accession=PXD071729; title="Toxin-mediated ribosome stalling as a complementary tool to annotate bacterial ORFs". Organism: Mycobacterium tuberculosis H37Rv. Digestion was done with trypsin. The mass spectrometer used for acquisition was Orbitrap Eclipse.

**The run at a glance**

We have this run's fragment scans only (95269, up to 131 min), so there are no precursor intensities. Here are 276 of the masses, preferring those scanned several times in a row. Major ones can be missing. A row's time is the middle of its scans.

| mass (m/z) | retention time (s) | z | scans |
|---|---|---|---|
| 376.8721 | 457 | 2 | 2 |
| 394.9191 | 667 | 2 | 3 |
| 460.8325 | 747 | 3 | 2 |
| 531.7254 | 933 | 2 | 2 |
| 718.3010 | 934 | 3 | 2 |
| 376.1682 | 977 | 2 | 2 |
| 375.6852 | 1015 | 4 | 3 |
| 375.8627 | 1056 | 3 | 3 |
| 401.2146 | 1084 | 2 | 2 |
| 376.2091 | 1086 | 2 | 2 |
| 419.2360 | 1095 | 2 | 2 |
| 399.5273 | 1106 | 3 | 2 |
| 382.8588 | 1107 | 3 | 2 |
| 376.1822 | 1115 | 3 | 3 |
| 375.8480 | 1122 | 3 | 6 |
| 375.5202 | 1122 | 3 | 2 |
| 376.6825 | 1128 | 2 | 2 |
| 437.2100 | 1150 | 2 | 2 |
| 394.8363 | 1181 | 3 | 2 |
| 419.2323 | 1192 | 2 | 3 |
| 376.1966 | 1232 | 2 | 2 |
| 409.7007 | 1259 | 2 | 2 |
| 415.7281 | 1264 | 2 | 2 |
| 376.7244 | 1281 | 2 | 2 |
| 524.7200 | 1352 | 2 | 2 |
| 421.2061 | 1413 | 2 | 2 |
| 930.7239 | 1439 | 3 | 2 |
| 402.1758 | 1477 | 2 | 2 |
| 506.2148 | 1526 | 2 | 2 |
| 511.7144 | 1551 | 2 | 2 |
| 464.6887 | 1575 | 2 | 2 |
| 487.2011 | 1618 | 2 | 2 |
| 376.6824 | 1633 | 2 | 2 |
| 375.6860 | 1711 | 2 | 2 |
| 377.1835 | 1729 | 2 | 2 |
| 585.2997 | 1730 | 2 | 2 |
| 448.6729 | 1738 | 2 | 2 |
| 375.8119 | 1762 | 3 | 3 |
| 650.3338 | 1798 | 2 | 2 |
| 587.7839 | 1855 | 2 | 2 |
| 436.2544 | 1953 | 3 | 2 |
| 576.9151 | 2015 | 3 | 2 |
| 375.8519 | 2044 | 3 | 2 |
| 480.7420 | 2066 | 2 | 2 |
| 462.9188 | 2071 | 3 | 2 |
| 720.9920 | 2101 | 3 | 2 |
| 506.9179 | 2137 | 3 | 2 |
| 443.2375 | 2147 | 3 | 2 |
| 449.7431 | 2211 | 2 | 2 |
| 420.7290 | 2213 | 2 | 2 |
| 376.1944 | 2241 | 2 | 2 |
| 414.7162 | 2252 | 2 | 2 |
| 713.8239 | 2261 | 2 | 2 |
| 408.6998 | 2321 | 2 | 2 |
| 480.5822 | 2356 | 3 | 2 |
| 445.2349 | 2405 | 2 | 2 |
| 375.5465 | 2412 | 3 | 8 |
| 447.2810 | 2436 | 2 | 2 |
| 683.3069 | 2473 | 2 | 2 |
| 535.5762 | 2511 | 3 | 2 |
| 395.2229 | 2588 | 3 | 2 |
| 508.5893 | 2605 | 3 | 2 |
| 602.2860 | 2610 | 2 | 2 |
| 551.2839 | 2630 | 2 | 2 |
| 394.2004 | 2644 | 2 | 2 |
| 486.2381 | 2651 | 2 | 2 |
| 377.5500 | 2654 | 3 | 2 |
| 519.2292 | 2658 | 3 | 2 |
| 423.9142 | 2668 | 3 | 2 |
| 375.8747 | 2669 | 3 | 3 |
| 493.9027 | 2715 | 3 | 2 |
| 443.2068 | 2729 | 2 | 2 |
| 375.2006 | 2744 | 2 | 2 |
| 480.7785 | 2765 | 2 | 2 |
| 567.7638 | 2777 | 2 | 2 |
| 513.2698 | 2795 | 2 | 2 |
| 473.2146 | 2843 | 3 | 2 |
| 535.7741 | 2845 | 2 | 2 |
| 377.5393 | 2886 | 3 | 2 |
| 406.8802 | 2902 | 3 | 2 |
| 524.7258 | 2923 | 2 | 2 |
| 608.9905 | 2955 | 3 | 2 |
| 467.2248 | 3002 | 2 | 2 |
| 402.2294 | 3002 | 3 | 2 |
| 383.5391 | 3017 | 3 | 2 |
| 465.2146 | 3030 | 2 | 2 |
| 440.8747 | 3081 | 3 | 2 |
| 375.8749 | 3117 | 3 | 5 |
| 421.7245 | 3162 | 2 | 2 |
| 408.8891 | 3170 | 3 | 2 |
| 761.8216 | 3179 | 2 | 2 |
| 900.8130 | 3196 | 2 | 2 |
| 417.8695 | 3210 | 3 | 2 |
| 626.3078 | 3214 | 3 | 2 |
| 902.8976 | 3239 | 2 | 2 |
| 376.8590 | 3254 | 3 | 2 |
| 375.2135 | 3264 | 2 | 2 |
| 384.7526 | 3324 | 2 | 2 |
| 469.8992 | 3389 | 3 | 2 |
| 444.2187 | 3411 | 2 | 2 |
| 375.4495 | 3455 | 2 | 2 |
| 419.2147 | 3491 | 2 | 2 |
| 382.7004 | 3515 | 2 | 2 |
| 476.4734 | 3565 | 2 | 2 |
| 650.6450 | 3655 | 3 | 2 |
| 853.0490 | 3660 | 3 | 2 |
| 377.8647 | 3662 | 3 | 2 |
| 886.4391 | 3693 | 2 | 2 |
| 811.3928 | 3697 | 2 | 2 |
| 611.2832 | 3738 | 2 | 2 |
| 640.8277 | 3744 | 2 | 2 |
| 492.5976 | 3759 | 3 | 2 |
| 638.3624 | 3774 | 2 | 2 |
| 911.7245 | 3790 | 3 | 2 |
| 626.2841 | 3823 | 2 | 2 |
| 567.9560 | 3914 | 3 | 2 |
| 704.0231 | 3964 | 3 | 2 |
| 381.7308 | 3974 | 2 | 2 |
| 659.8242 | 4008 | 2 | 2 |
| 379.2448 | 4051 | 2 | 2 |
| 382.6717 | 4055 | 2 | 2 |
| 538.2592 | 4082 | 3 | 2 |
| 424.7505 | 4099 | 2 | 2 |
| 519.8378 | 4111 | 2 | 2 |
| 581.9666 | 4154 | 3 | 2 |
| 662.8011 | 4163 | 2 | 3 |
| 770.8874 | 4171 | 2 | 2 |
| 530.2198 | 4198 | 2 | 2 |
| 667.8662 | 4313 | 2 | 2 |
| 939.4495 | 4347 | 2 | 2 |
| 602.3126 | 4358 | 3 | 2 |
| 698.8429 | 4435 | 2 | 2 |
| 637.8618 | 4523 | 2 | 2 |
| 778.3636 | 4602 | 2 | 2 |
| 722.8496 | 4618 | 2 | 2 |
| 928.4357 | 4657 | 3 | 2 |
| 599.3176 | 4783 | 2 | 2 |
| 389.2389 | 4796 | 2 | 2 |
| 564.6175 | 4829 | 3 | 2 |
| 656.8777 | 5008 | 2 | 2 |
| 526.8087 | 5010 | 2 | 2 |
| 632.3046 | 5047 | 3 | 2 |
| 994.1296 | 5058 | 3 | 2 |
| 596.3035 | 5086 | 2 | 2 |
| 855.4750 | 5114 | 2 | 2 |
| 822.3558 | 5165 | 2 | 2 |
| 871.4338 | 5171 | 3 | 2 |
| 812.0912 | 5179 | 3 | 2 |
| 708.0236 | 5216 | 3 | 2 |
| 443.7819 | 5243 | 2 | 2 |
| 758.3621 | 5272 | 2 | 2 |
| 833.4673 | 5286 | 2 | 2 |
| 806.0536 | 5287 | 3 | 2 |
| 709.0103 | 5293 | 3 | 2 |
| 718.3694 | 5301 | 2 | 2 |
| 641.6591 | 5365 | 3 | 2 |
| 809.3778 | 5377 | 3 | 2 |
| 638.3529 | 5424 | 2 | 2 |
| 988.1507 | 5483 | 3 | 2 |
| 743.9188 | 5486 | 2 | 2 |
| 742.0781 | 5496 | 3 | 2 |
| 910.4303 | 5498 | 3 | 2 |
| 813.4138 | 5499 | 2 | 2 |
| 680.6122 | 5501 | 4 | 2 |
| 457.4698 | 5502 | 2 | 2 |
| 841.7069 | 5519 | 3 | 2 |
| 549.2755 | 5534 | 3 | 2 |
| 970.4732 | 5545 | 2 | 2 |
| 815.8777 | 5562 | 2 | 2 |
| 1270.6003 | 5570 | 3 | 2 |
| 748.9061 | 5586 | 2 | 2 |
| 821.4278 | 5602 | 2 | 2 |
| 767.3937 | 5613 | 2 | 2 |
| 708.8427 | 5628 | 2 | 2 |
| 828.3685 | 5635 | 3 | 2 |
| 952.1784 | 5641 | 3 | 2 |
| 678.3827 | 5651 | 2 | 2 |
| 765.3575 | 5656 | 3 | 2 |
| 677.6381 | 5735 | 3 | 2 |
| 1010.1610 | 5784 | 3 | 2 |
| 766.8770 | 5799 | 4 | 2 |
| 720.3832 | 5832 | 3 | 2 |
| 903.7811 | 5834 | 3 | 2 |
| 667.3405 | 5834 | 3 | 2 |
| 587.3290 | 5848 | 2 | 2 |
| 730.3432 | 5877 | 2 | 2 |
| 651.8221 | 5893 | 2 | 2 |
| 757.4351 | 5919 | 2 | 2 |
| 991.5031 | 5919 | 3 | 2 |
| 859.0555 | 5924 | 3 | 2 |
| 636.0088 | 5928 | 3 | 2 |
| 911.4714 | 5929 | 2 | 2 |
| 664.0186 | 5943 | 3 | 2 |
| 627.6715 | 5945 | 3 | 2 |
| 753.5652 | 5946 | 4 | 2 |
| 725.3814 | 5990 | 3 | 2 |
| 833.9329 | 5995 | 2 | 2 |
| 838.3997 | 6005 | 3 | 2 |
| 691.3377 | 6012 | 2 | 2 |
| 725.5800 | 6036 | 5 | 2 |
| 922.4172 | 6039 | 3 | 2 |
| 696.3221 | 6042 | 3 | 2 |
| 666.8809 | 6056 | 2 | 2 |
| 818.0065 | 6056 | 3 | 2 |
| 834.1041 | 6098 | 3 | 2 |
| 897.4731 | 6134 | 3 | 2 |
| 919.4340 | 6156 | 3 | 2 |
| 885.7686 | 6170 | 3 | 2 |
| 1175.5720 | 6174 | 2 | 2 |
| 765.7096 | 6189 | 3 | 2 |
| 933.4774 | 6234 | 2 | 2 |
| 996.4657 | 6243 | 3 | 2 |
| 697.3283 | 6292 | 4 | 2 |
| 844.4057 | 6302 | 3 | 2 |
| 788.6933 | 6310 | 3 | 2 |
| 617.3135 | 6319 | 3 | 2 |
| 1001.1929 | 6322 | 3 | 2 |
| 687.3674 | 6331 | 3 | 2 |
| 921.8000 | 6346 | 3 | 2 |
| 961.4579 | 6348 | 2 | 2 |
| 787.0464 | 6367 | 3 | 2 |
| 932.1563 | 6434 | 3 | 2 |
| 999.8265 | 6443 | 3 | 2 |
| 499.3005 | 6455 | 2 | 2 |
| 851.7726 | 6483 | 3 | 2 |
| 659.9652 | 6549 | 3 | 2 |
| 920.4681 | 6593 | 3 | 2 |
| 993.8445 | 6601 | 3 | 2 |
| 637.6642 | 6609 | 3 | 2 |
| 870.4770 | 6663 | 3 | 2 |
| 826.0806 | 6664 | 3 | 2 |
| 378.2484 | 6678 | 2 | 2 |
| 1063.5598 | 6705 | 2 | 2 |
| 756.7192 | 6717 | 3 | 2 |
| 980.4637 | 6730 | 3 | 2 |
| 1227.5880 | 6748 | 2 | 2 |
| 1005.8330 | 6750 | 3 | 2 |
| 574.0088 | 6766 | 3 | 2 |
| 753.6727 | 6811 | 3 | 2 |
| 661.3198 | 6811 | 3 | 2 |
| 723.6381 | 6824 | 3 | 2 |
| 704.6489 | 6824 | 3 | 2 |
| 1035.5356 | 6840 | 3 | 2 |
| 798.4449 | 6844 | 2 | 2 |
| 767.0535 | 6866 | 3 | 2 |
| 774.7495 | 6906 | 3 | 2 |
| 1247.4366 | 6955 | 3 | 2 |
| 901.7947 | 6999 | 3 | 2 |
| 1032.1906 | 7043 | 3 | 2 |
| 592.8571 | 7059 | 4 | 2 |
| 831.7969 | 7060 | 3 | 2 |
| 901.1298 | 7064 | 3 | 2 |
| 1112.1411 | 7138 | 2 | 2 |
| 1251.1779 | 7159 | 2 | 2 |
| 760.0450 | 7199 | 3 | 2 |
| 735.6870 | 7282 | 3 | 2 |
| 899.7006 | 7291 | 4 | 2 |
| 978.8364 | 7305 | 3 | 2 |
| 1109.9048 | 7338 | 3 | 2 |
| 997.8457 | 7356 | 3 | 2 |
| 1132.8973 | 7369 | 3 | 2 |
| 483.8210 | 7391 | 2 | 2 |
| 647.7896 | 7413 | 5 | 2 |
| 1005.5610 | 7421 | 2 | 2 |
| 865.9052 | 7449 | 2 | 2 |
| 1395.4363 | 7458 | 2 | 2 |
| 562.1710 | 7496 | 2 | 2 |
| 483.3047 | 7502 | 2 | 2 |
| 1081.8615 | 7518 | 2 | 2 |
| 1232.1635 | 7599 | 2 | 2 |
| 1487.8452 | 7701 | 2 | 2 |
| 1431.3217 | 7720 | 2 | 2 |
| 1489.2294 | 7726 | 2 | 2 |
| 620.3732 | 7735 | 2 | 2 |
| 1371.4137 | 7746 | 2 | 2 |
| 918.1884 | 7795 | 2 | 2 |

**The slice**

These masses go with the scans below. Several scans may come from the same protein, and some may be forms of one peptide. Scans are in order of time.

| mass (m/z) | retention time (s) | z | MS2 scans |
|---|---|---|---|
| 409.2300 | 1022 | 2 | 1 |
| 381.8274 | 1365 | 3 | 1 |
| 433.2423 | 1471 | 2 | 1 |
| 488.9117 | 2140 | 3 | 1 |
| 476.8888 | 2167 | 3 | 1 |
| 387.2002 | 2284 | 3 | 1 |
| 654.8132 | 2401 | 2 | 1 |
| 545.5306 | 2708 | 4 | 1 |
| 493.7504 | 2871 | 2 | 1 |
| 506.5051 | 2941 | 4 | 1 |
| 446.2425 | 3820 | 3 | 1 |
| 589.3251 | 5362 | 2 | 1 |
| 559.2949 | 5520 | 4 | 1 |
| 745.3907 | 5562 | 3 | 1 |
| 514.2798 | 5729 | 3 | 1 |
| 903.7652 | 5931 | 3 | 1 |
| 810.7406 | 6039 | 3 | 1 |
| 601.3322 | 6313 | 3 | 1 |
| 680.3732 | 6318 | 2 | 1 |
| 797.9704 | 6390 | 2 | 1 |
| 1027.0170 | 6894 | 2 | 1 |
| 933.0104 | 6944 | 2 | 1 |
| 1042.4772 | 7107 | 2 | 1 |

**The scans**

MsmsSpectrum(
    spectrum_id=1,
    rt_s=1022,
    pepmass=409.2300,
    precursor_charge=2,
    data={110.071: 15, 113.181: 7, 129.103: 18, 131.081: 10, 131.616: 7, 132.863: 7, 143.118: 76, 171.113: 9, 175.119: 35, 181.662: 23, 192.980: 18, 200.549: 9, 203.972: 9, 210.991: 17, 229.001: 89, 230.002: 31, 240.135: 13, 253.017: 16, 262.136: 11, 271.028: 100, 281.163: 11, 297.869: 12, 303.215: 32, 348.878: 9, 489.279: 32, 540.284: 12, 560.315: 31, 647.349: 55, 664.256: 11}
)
ID: GLSAGEKR, firm, 99%
Ion assignments: [(143.118, "a2"), (171.113, "b2"), (175.119, "y1"), (240.135, "b3-H2O"), (303.215, "y2"), (489.279, "y4"), (560.315, "y5"), (647.349, "y6")]

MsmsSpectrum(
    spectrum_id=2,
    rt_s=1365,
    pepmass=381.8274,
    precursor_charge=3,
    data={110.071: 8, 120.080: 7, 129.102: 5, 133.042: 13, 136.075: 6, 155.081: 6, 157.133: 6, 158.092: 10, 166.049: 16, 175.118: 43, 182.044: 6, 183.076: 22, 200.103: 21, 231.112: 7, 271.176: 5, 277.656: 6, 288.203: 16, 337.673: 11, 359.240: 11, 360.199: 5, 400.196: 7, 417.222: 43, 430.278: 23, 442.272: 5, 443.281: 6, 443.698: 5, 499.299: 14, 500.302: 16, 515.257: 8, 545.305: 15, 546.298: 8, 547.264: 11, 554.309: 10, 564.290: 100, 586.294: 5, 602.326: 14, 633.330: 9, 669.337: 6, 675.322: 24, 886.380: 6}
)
ID: C[+57.0215]PGC[+57.0215]DHEIR, firm, 99%
Ion assignments: [(110.071, "imm H"), (133.042, "a1"), (158.092, "y1-NH3"), (175.118, "y1"), (271.176, "y2-NH3"), (277.656, "y4(2+)"), (288.203, "y2"), (443.698, "y7(2+)"), (554.309, "y4"), (669.337, "y5"), (886.380, "y7")]

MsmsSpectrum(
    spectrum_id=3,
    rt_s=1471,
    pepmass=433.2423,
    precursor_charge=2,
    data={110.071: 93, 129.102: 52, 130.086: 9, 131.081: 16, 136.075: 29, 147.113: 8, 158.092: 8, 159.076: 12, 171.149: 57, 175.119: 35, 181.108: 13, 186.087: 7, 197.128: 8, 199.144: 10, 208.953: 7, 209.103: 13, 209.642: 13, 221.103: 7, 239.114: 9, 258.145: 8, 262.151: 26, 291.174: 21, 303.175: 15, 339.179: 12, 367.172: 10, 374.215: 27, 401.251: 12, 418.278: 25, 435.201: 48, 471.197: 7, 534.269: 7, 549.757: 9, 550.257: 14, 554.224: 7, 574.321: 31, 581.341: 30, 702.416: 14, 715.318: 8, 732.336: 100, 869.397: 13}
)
ID: YKANLEK, good, 90%
Ion assignments: [(129.102, "y1-H2O"), (130.086, "y1-NH3"), (136.075, "imm Y"), (147.113, "y1"), (258.145, "y2-H2O"), (574.321, "y5"), (702.416, "y6")]

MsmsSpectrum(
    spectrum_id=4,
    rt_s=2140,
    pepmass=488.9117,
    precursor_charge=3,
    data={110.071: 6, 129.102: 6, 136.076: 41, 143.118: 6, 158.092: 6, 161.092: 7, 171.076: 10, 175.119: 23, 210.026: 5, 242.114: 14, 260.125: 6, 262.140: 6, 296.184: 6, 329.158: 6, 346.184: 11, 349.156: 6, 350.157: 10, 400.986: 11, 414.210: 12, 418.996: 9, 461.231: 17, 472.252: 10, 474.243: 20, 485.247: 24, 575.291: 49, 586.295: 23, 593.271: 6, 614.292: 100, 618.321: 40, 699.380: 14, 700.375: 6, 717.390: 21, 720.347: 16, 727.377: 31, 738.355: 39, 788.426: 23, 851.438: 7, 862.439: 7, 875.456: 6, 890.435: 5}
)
ID: RGEAAEIYTQNGR, firm, 99%
Ion assignments: [(136.076, "imm Y"), (158.092, "y1-NH3"), (175.119, "y1"), (329.158, "y3-NH3"), (346.184, "y3"), (414.210, "b4"), (474.243, "y4"), (485.247, "b5"), (575.291, "y5"), (586.295, "a6"), (614.292, "b6"), (699.380, "a7"), (720.347, "y6-H2O"), (727.377, "b7"), (738.355, "y6"), (851.438, "y7"), (862.439, "a8"), (890.435, "b8")]

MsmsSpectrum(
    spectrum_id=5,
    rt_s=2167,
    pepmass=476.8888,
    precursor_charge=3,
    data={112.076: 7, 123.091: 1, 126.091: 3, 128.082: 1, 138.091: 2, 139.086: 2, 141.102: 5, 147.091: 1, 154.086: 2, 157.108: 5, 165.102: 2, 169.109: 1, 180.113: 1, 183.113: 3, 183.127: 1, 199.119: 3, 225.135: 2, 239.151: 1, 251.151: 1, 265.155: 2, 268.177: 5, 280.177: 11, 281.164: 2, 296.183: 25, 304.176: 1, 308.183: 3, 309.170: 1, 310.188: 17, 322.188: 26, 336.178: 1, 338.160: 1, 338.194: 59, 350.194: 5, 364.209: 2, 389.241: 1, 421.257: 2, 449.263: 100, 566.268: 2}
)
ID: APHTEEPTNW[+3.9949]SR, speculative, 35%
Ion assignments: [(141.102, "a2"), (157.108, "y1-H2O"), (566.268, "y4")]

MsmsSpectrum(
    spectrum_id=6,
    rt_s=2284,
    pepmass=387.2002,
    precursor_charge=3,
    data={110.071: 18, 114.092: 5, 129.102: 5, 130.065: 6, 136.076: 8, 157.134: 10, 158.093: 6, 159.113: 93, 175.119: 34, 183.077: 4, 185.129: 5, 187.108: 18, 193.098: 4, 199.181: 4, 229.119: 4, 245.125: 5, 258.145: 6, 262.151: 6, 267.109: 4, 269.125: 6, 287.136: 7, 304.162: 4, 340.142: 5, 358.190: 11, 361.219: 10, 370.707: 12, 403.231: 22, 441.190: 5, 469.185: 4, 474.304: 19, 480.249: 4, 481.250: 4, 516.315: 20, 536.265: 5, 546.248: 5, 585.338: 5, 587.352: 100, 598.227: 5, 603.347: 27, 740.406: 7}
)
ID: AQGYHELVSR, firm, 99%
Ion assignments: [(110.071, "imm H"), (136.076, "imm Y"), (158.093, "y1-NH3"), (175.119, "y1"), (183.077, "b2-NH3"), (245.125, "y2-NH3"), (262.151, "y2"), (361.219, "y3"), (370.707, "y6(2+)"), (474.304, "y4"), (536.265, "y9-NH3(2+)"), (585.338, "y5-H2O"), (603.347, "y5"), (740.406, "y6")]
Probably mixed in: SVAIVER/2 at m/z 387.23, with b2 187.108, b3 258.145, y2 304.162, y3 403.231, y4 516.315, y5 587.352

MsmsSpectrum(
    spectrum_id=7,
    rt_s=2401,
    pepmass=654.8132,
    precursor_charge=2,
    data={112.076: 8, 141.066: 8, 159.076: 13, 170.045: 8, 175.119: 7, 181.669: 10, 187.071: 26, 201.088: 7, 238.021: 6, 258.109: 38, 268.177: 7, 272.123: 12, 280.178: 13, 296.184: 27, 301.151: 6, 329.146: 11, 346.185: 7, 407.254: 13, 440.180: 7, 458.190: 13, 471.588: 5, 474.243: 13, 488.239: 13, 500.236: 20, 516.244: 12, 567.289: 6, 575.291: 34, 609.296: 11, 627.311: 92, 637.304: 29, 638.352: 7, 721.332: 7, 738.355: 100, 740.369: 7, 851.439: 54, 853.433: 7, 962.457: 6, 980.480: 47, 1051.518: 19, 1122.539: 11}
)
Compared with scan 4, this peptide measures about 156.10 Da lighter. Shared peaks include that scan's y1, y3, y4, y5, y6 and y7. Shifted by that mass: that scan's b4 to 258.109 (b3 here), b5 to 329.146 (b4 here), b6 to 458.190 (b5 here).
ID: GEAAEIYTQNGR, firm, 99%
Ion assignments: [(159.076, "a2"), (175.119, "y1"), (187.071, "b2"), (201.088, "internal EA"), (258.109, "b3"), (272.123, "internal EAA"), (301.151, "a4"), (329.146, "b4"), (346.185, "y3"), (440.180, "b5-H2O"), (458.190, "b5"), (474.243, "y4"), (575.291, "y5"), (721.332, "y6-NH3"), (738.355, "y6"), (851.439, "y7"), (980.480, "y8"), (1051.518, "y9")]

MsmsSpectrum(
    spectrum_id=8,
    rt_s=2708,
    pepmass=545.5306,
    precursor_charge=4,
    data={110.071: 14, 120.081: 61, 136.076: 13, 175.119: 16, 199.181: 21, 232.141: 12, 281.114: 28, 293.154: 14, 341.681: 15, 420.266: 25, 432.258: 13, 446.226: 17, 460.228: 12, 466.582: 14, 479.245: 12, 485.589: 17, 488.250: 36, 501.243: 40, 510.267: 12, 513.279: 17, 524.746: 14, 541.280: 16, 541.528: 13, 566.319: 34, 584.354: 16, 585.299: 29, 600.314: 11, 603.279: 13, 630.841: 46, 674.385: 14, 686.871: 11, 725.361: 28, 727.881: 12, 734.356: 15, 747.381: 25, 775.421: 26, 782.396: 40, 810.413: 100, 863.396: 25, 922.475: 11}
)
ID: RVEAGPDGHEYEVRPVAAAR, good, 90%
Ion assignments: [(110.071, "imm H"), (120.081, "b2-NH3(2+)"), (136.076, "imm Y"), (175.119, "y1"), (420.266, "y8(2+)"), (460.228, "b9(2+)"), (466.582, "y12(3+)"), (485.589, "y13(3+)"), (513.279, "b5"), (524.746, "b10(2+)"), (541.280, "parent-NH3(4+)"), (541.528, "parent-NH3(4+) 13C"), (566.319, "y10(2+)"), (584.354, "y6"), (630.841, "y11(2+)"), (725.361, "b7"), (727.881, "y13(2+)")]
Probably mixed in: TRTEPPQFD/2 at m/z 545.76, with y2 281.114, b4 488.250, b5 585.299, y5 603.279, b7 810.413

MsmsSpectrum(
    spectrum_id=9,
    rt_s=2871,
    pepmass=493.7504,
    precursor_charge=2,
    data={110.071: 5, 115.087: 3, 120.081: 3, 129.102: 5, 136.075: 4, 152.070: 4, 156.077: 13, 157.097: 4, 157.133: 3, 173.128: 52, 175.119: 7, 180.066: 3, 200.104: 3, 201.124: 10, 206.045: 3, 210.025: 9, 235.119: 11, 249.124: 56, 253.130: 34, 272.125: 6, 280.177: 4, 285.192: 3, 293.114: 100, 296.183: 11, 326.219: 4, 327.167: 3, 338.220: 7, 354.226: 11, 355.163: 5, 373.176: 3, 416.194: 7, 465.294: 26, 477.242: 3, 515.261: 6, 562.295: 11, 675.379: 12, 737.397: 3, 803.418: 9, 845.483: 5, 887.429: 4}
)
ID: VGDTVVYPH, firm, 99%
Ion assignments: [(110.071, "imm H"), (129.102, "a2"), (136.075, "imm Y"), (156.077, "y1"), (157.097, "b2"), (235.119, "y2-H2O"), (253.130, "y2"), (272.125, "b3"), (355.163, "b4-H2O"), (373.176, "b4"), (416.194, "y3"), (515.261, "y4"), (887.429, "y8")]

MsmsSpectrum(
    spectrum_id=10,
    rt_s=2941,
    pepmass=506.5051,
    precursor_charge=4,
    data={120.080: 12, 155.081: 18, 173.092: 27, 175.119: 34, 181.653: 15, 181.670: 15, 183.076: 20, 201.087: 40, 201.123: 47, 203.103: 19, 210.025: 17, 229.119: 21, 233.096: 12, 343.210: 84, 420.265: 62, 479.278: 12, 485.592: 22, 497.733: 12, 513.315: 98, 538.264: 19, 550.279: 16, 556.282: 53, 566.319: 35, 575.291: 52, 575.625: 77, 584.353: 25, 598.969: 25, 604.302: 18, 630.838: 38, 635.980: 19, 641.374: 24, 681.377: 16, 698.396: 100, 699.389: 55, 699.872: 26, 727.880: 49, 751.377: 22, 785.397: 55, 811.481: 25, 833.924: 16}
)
Against scan 8, the neutral mass is about 156.10 Da lighter. Recurring here: that scan's y1, y6, y8(2+), y10(2+), y11(2+), y13(2+) and y13(3+).
ID: VEAGPDGHEYEVRPVAAAR, firm, 99%
Ion assignments: [(175.119, "y1"), (201.123, "a2"), (229.119, "b2"), (420.265, "y8(2+)"), (485.592, "y13(3+)"), (556.282, "y15(3+)"), (566.319, "y10(2+)"), (575.291, "y16(3+)"), (575.625, "y16(3+) 13C"), (584.353, "y6"), (598.969, "y17(3+)"), (630.838, "y11(2+)"), (727.880, "y13(2+)"), (785.397, "y14(2+)"), (833.924, "y15(2+)")]

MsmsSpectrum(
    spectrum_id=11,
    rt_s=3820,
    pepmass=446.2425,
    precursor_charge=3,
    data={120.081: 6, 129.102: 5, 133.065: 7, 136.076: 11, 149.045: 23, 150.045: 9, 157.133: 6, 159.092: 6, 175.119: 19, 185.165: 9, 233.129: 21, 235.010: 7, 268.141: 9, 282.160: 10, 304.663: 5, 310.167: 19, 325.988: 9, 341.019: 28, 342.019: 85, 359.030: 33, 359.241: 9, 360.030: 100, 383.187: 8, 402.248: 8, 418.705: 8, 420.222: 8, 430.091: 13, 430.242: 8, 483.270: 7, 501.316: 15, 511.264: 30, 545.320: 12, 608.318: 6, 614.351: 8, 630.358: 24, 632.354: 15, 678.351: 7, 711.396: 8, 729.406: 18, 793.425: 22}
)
ID: QRPEPPSWALR, firm, 99%
Ion assignments: [(159.092, "imm W"), (175.119, "y1"), (268.141, "b2-NH3"), (304.663, "b5(2+)"), (359.241, "y3"), (483.270, "a4"), (511.264, "b4"), (545.320, "y4"), (608.318, "b5"), (632.354, "y5"), (711.396, "y6-H2O"), (729.406, "y6")]

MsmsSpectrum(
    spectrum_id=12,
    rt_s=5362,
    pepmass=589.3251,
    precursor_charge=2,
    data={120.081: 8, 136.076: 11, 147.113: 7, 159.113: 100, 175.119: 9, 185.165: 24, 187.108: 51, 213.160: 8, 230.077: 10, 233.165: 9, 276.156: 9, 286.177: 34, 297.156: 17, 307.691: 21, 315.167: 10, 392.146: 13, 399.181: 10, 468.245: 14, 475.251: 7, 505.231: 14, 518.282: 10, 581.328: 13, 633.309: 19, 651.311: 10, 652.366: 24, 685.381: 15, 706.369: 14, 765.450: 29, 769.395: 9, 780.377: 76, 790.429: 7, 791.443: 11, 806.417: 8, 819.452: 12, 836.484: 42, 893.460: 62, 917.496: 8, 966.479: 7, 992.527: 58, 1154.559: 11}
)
ID: LFEITAGLADK, tentative, 60%
Ion assignments: [(120.081, "imm F"), (147.113, "y1"), (233.165, "a2"), (315.167, "y3-H2O"), (917.496, "y9")]

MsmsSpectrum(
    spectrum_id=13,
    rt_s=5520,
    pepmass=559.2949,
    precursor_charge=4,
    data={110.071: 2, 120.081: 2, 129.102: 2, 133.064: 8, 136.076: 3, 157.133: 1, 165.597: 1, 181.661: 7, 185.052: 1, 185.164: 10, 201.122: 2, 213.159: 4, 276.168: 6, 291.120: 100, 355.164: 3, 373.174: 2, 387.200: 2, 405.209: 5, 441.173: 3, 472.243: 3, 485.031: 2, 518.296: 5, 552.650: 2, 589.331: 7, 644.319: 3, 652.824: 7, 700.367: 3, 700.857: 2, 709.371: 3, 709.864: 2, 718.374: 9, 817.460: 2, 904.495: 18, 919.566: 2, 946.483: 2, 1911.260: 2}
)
ID: VGDTVVYPHHGAALVEAIETR, good, 90%
Ion assignments: [(110.071, "imm H"), (129.102, "a2"), (136.076, "imm Y"), (276.168, "y2"), (355.164, "b4-H2O"), (373.174, "b4"), (387.200, "y3-H2O"), (405.209, "y3"), (472.243, "b5"), (518.296, "y4"), (589.331, "y5"), (652.824, "b13(2+)"), (700.367, "y6-H2O"), (709.371, "b14(2+)"), (718.374, "y6")]

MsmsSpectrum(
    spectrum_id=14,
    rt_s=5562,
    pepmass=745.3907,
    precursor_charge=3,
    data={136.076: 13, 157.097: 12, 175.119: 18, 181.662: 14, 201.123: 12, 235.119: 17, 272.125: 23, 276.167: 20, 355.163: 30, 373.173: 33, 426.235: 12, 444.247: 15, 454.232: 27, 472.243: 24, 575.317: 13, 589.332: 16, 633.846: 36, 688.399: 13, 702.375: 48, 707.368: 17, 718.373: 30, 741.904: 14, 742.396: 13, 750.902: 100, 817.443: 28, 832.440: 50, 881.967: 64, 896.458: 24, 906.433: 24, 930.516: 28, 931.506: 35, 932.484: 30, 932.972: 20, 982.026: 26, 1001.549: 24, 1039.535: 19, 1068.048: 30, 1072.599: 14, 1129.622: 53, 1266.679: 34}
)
Same neutral mass as scan 13, at another charge. Shared peaks include that scan's b4, b5, y2, y5 and y6.
ID: VGDTVVYPHHGAALVEAIETR, firm, 99%
Ion assignments: [(136.076, "imm Y"), (157.097, "b2"), (175.119, "y1"), (201.123, "internal TV"), (235.119, "internal PH"), (272.125, "b3"), (276.167, "y2"), (355.163, "b4-H2O"), (373.173, "b4"), (444.247, "a5"), (454.232, "b5-H2O"), (472.243, "b5"), (589.332, "y5"), (633.846, "y12(2+)"), (702.375, "y13(2+)"), (718.373, "y6"), (741.904, "y14-H2O(2+)"), (742.396, "y14-NH3(2+)"), (750.902, "y14(2+)"), (817.443, "y7"), (832.440, "y15(2+)"), (881.967, "y16(2+)"), (930.516, "y8"), (931.506, "y17(2+)"), (982.026, "y18(2+)"), (1039.535, "y19(2+)"), (1068.048, "y20(2+)"), (1072.599, "y10"), (1129.622, "y11"), (1266.679, "y12")]

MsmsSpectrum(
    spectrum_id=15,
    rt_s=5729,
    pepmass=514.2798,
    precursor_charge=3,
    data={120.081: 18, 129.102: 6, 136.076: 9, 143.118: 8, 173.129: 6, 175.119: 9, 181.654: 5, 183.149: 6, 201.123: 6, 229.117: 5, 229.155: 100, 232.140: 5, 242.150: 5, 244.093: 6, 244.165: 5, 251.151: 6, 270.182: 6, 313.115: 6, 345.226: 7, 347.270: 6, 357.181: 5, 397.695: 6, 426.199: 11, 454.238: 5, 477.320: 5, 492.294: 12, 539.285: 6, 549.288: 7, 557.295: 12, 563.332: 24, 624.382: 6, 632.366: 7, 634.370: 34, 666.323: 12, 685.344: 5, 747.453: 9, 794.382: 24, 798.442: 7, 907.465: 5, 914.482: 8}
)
ID: ERPPADQLAAFLGR, firm, 99%
Ion assignments: [(120.081, "imm F"), (175.119, "y1"), (232.140, "y2"), (345.226, "y3"), (357.181, "internal DQL"), (397.695, "b7(2+)"), (454.238, "b8(2+)"), (492.294, "y4"), (563.332, "y5"), (634.370, "y6"), (666.323, "b6"), (747.453, "y7"), (794.382, "b7"), (907.465, "b8")]

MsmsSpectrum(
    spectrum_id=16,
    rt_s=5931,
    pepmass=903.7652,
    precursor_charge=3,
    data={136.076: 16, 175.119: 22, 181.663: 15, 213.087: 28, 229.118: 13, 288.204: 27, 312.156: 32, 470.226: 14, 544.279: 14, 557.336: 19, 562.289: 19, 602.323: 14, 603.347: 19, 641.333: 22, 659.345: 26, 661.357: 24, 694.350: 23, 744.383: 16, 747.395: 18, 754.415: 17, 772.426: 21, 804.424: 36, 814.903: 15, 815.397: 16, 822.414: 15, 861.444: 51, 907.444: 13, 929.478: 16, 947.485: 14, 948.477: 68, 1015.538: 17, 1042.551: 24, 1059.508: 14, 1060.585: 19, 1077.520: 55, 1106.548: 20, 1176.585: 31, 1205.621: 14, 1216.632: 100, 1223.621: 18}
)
ID: IDESPPGDYAAIINDTDVQGYADIR isolated at M+1, tentative, 60%
Ion assignments: [(136.076, "imm Y"), (175.119, "y1"), (229.118, "b2"), (288.204, "y2"), (694.350, "y6"), (822.414, "y7")]

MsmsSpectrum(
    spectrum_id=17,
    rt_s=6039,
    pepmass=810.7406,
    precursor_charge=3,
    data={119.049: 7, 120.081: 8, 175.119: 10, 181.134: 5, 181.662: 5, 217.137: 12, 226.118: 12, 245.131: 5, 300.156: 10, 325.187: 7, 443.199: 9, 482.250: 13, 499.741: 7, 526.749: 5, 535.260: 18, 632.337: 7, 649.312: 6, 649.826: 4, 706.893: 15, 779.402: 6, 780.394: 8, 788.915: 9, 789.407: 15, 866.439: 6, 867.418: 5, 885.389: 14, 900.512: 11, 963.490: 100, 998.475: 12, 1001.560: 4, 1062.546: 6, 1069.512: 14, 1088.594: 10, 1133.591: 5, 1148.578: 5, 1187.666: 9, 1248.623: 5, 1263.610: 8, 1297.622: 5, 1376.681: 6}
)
ID: EC[+57.0215]RPENVIAIDAVPSFGTLADR, firm, 99%
Ion assignments: [(120.081, "imm F"), (175.119, "y1"), (300.156, "internal AID"), (443.199, "b7(2+)"), (482.250, "y9(2+)"), (499.741, "b8(2+)"), (526.749, "b9-NH3(2+)"), (535.260, "b9(2+)"), (632.337, "y6"), (649.312, "b11(2+)"), (779.402, "y7"), (866.439, "y8"), (885.389, "b7"), (963.490, "y9"), (998.475, "b8"), (1069.512, "b9"), (1133.591, "y11"), (1248.623, "y12"), (1297.622, "b11")]

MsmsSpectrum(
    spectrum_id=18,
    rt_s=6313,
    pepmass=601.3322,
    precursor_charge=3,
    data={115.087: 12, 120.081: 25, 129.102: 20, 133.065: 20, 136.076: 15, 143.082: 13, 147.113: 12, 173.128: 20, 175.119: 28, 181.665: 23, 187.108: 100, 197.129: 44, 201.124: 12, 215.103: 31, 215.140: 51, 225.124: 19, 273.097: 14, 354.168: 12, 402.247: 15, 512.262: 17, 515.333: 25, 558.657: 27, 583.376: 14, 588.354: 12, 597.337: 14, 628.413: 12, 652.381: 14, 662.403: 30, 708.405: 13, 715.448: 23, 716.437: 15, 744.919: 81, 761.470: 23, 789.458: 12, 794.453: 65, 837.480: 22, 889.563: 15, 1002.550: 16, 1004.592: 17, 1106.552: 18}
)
ID: DVVGQEGLDKVFQVLR, firm, 99%
Ion assignments: [(120.081, "imm F"), (175.119, "y1"), (187.108, "a2"), (215.103, "b2"), (512.262, "b10-H2O(2+)"), (515.333, "y4"), (652.381, "y11(2+)"), (662.403, "y5"), (744.919, "y13(2+)"), (761.470, "y6"), (794.453, "y14(2+)"), (889.563, "y7"), (1004.592, "y8")]

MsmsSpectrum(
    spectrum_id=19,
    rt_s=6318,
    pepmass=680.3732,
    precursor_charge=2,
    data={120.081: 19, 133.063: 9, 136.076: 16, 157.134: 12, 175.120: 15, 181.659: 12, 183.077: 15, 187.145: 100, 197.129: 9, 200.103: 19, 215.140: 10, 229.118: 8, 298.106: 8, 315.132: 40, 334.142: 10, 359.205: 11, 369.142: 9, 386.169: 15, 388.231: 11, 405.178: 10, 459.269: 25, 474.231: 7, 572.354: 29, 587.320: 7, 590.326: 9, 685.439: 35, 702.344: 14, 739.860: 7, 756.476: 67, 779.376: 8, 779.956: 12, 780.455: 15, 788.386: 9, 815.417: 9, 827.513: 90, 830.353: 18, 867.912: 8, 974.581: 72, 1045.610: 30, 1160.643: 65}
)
ID: AQDAFAALLANVR, firm, 99%
Ion assignments: [(120.081, "imm F"), (175.120, "y1"), (183.077, "b2-NH3"), (200.103, "b2"), (298.106, "b3-NH3"), (315.132, "b3"), (334.142, "internal DAF"), (369.142, "b4-NH3"), (386.169, "b4"), (388.231, "y3"), (405.178, "internal DAFA"), (459.269, "y4"), (572.354, "y5"), (685.439, "y6"), (756.476, "y7"), (827.513, "y8"), (974.581, "y9"), (1045.610, "y10"), (1160.643, "y11")]

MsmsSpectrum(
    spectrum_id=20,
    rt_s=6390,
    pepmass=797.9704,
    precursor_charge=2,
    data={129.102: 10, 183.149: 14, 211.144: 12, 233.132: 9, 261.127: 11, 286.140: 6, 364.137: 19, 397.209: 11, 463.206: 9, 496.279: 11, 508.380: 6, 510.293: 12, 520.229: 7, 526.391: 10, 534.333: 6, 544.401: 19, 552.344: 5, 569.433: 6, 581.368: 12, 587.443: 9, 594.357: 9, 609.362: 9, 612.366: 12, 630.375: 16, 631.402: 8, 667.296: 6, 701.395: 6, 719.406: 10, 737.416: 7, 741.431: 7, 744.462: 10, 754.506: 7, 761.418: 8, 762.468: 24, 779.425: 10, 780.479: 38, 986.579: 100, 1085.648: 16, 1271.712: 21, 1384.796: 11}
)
ID: LPLGEVPGQVFIGLR, good, 90%
Ion assignments: [(183.149, "a2"), (211.144, "b2"), (286.140, "internal GEV"), (397.209, "internal PLGE"), (496.279, "internal PLGEV"), (510.293, "b5"), (581.368, "a6"), (609.362, "b6"), (741.431, "y14(2+)"), (986.579, "y9"), (1085.648, "y10"), (1271.712, "y12"), (1384.796, "y13")]

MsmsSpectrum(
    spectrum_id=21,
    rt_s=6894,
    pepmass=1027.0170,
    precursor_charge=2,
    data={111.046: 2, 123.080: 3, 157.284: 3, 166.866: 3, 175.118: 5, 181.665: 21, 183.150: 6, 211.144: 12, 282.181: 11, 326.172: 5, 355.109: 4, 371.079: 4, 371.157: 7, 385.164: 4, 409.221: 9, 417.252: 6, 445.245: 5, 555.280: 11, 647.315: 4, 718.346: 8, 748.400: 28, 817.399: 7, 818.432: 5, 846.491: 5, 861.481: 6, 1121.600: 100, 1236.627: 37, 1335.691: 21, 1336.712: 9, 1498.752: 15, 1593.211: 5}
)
ID: GTDPLAYVDPYLPIESFR, firm, 99%
Ion assignments: [(175.118, "y1"), (183.150, "internal PL-CO"), (211.144, "internal PL"), (282.181, "internal PLA"), (326.172, "internal DPL"), (371.157, "b4"), (409.221, "y3"), (445.245, "internal PLAY"), (555.280, "b6"), (718.346, "b7"), (748.400, "y6"), (817.399, "b8"), (861.481, "y7"), (1121.600, "y9"), (1236.627, "y10"), (1335.691, "y11"), (1498.752, "y12")]

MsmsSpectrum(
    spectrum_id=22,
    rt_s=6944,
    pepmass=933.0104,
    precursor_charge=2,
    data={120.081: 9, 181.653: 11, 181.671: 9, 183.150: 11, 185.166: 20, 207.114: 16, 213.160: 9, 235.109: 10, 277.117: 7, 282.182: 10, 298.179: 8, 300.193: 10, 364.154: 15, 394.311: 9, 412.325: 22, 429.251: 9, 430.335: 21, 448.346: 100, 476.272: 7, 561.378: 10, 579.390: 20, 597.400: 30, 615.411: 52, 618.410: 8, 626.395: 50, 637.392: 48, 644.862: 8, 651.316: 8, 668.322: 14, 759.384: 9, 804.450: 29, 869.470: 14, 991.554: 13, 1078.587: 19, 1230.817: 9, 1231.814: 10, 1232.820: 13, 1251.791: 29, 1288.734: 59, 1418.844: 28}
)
ID: not identified

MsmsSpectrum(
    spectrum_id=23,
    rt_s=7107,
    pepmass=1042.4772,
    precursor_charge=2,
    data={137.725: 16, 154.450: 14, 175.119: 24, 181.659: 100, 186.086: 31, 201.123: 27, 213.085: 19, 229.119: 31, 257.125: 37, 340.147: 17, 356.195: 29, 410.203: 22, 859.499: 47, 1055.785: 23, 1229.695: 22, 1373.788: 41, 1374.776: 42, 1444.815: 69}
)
ID: unassigned

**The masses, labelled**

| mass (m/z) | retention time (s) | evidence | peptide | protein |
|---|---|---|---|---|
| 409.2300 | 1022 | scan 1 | GLSAGEKR | carD |
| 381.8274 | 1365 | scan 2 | C[+57.0215]PGC[+57.0215]DHEIR | Rv1322 |
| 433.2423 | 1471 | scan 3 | YKANLEK | carD |
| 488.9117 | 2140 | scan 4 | RGEAAEIYTQNGR | Conserved protein (I6X831) |
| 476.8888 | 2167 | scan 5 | APHTEEPTNW[+3.9949]SR (only a guess) | carD, if the peptide is right |
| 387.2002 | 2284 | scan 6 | AQGYHELVSR | Probable conserved membrane protein (O05456) |
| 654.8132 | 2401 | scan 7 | GEAAEIYTQNGR | Conserved protein (I6X831) |
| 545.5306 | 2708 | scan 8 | RVEAGPDGHEYEVRPVAAAR | Rv1322 |
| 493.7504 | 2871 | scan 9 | VGDTVVYPH | carD |
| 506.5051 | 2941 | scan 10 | VEAGPDGHEYEVRPVAAAR | Rv1322 |
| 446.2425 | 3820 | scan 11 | QRPEPPSWALR | Rv1322 |
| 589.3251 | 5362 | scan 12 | LFEITAGLADK (uncertain) | Probable conserved membrane protein (O05456), if the peptide is right |
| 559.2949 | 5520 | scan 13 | VGDTVVYPHHGAALVEAIETR | carD |
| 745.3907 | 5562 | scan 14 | VGDTVVYPHHGAALVEAIETR | carD |
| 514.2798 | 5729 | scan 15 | ERPPADQLAAFLGR | Rv0738 |
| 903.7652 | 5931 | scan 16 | IDESPPGDYAAIINDTDVQGYADIR isolated at M+1 (uncertain) | Probable conserved membrane protein (O05456), if the peptide is right |
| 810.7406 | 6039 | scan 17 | EC[+57.0215]RPENVIAIDAVPSFGTLADR | Probable conserved membrane protein (O05456) |
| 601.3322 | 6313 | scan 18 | DVVGQEGLDKVFQVLR | carD |
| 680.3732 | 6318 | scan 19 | AQDAFAALLANVR | Rv0738 |
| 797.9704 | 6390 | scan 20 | LPLGEVPGQVFIGLR | Rv0738 |
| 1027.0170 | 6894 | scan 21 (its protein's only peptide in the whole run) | GTDPLAYVDPYLPIESFR | cyp51 (rests on one peptide) |
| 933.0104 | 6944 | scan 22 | not assigned | - |
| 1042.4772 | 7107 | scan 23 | not assigned | - |

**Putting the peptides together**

- Scans 1, 3, 9, 13, 14 and 18: 5 peptides of RNA polymerase-binding transcription factor CarD (carD, P9WJG3). These scans cover residues 5-25, 60-75, 89-95 and 119-126 of its 162 residues. Scan 5 may belong here too.
- Scans 2, 8, 10 and 11: 4 peptides of Uncharacterized protein Rv1322 (Rv1322, P9WM27). These scans cover residues 11-41 and 48-56 of its 98 residues.
- Scans 4 and 7: 2 peptides of Conserved protein (Rv3688c, I6X831). These scans cover residues 63-75 of its 154 residues.
- Scans 6 and 17: 2 peptides of Probable conserved membrane protein (Rv3888c, O05456). These scans cover residues 116-137 and 252-261 of its 341 residues. Scans 12 and 16 may belong here too.
- Scans 15, 19 and 20: 3 peptides of Uncharacterized protein Rv0738 (Rv0738, P9WKS3). These scans cover residues 10-22, 95-109 and 166-179 of its 182 residues.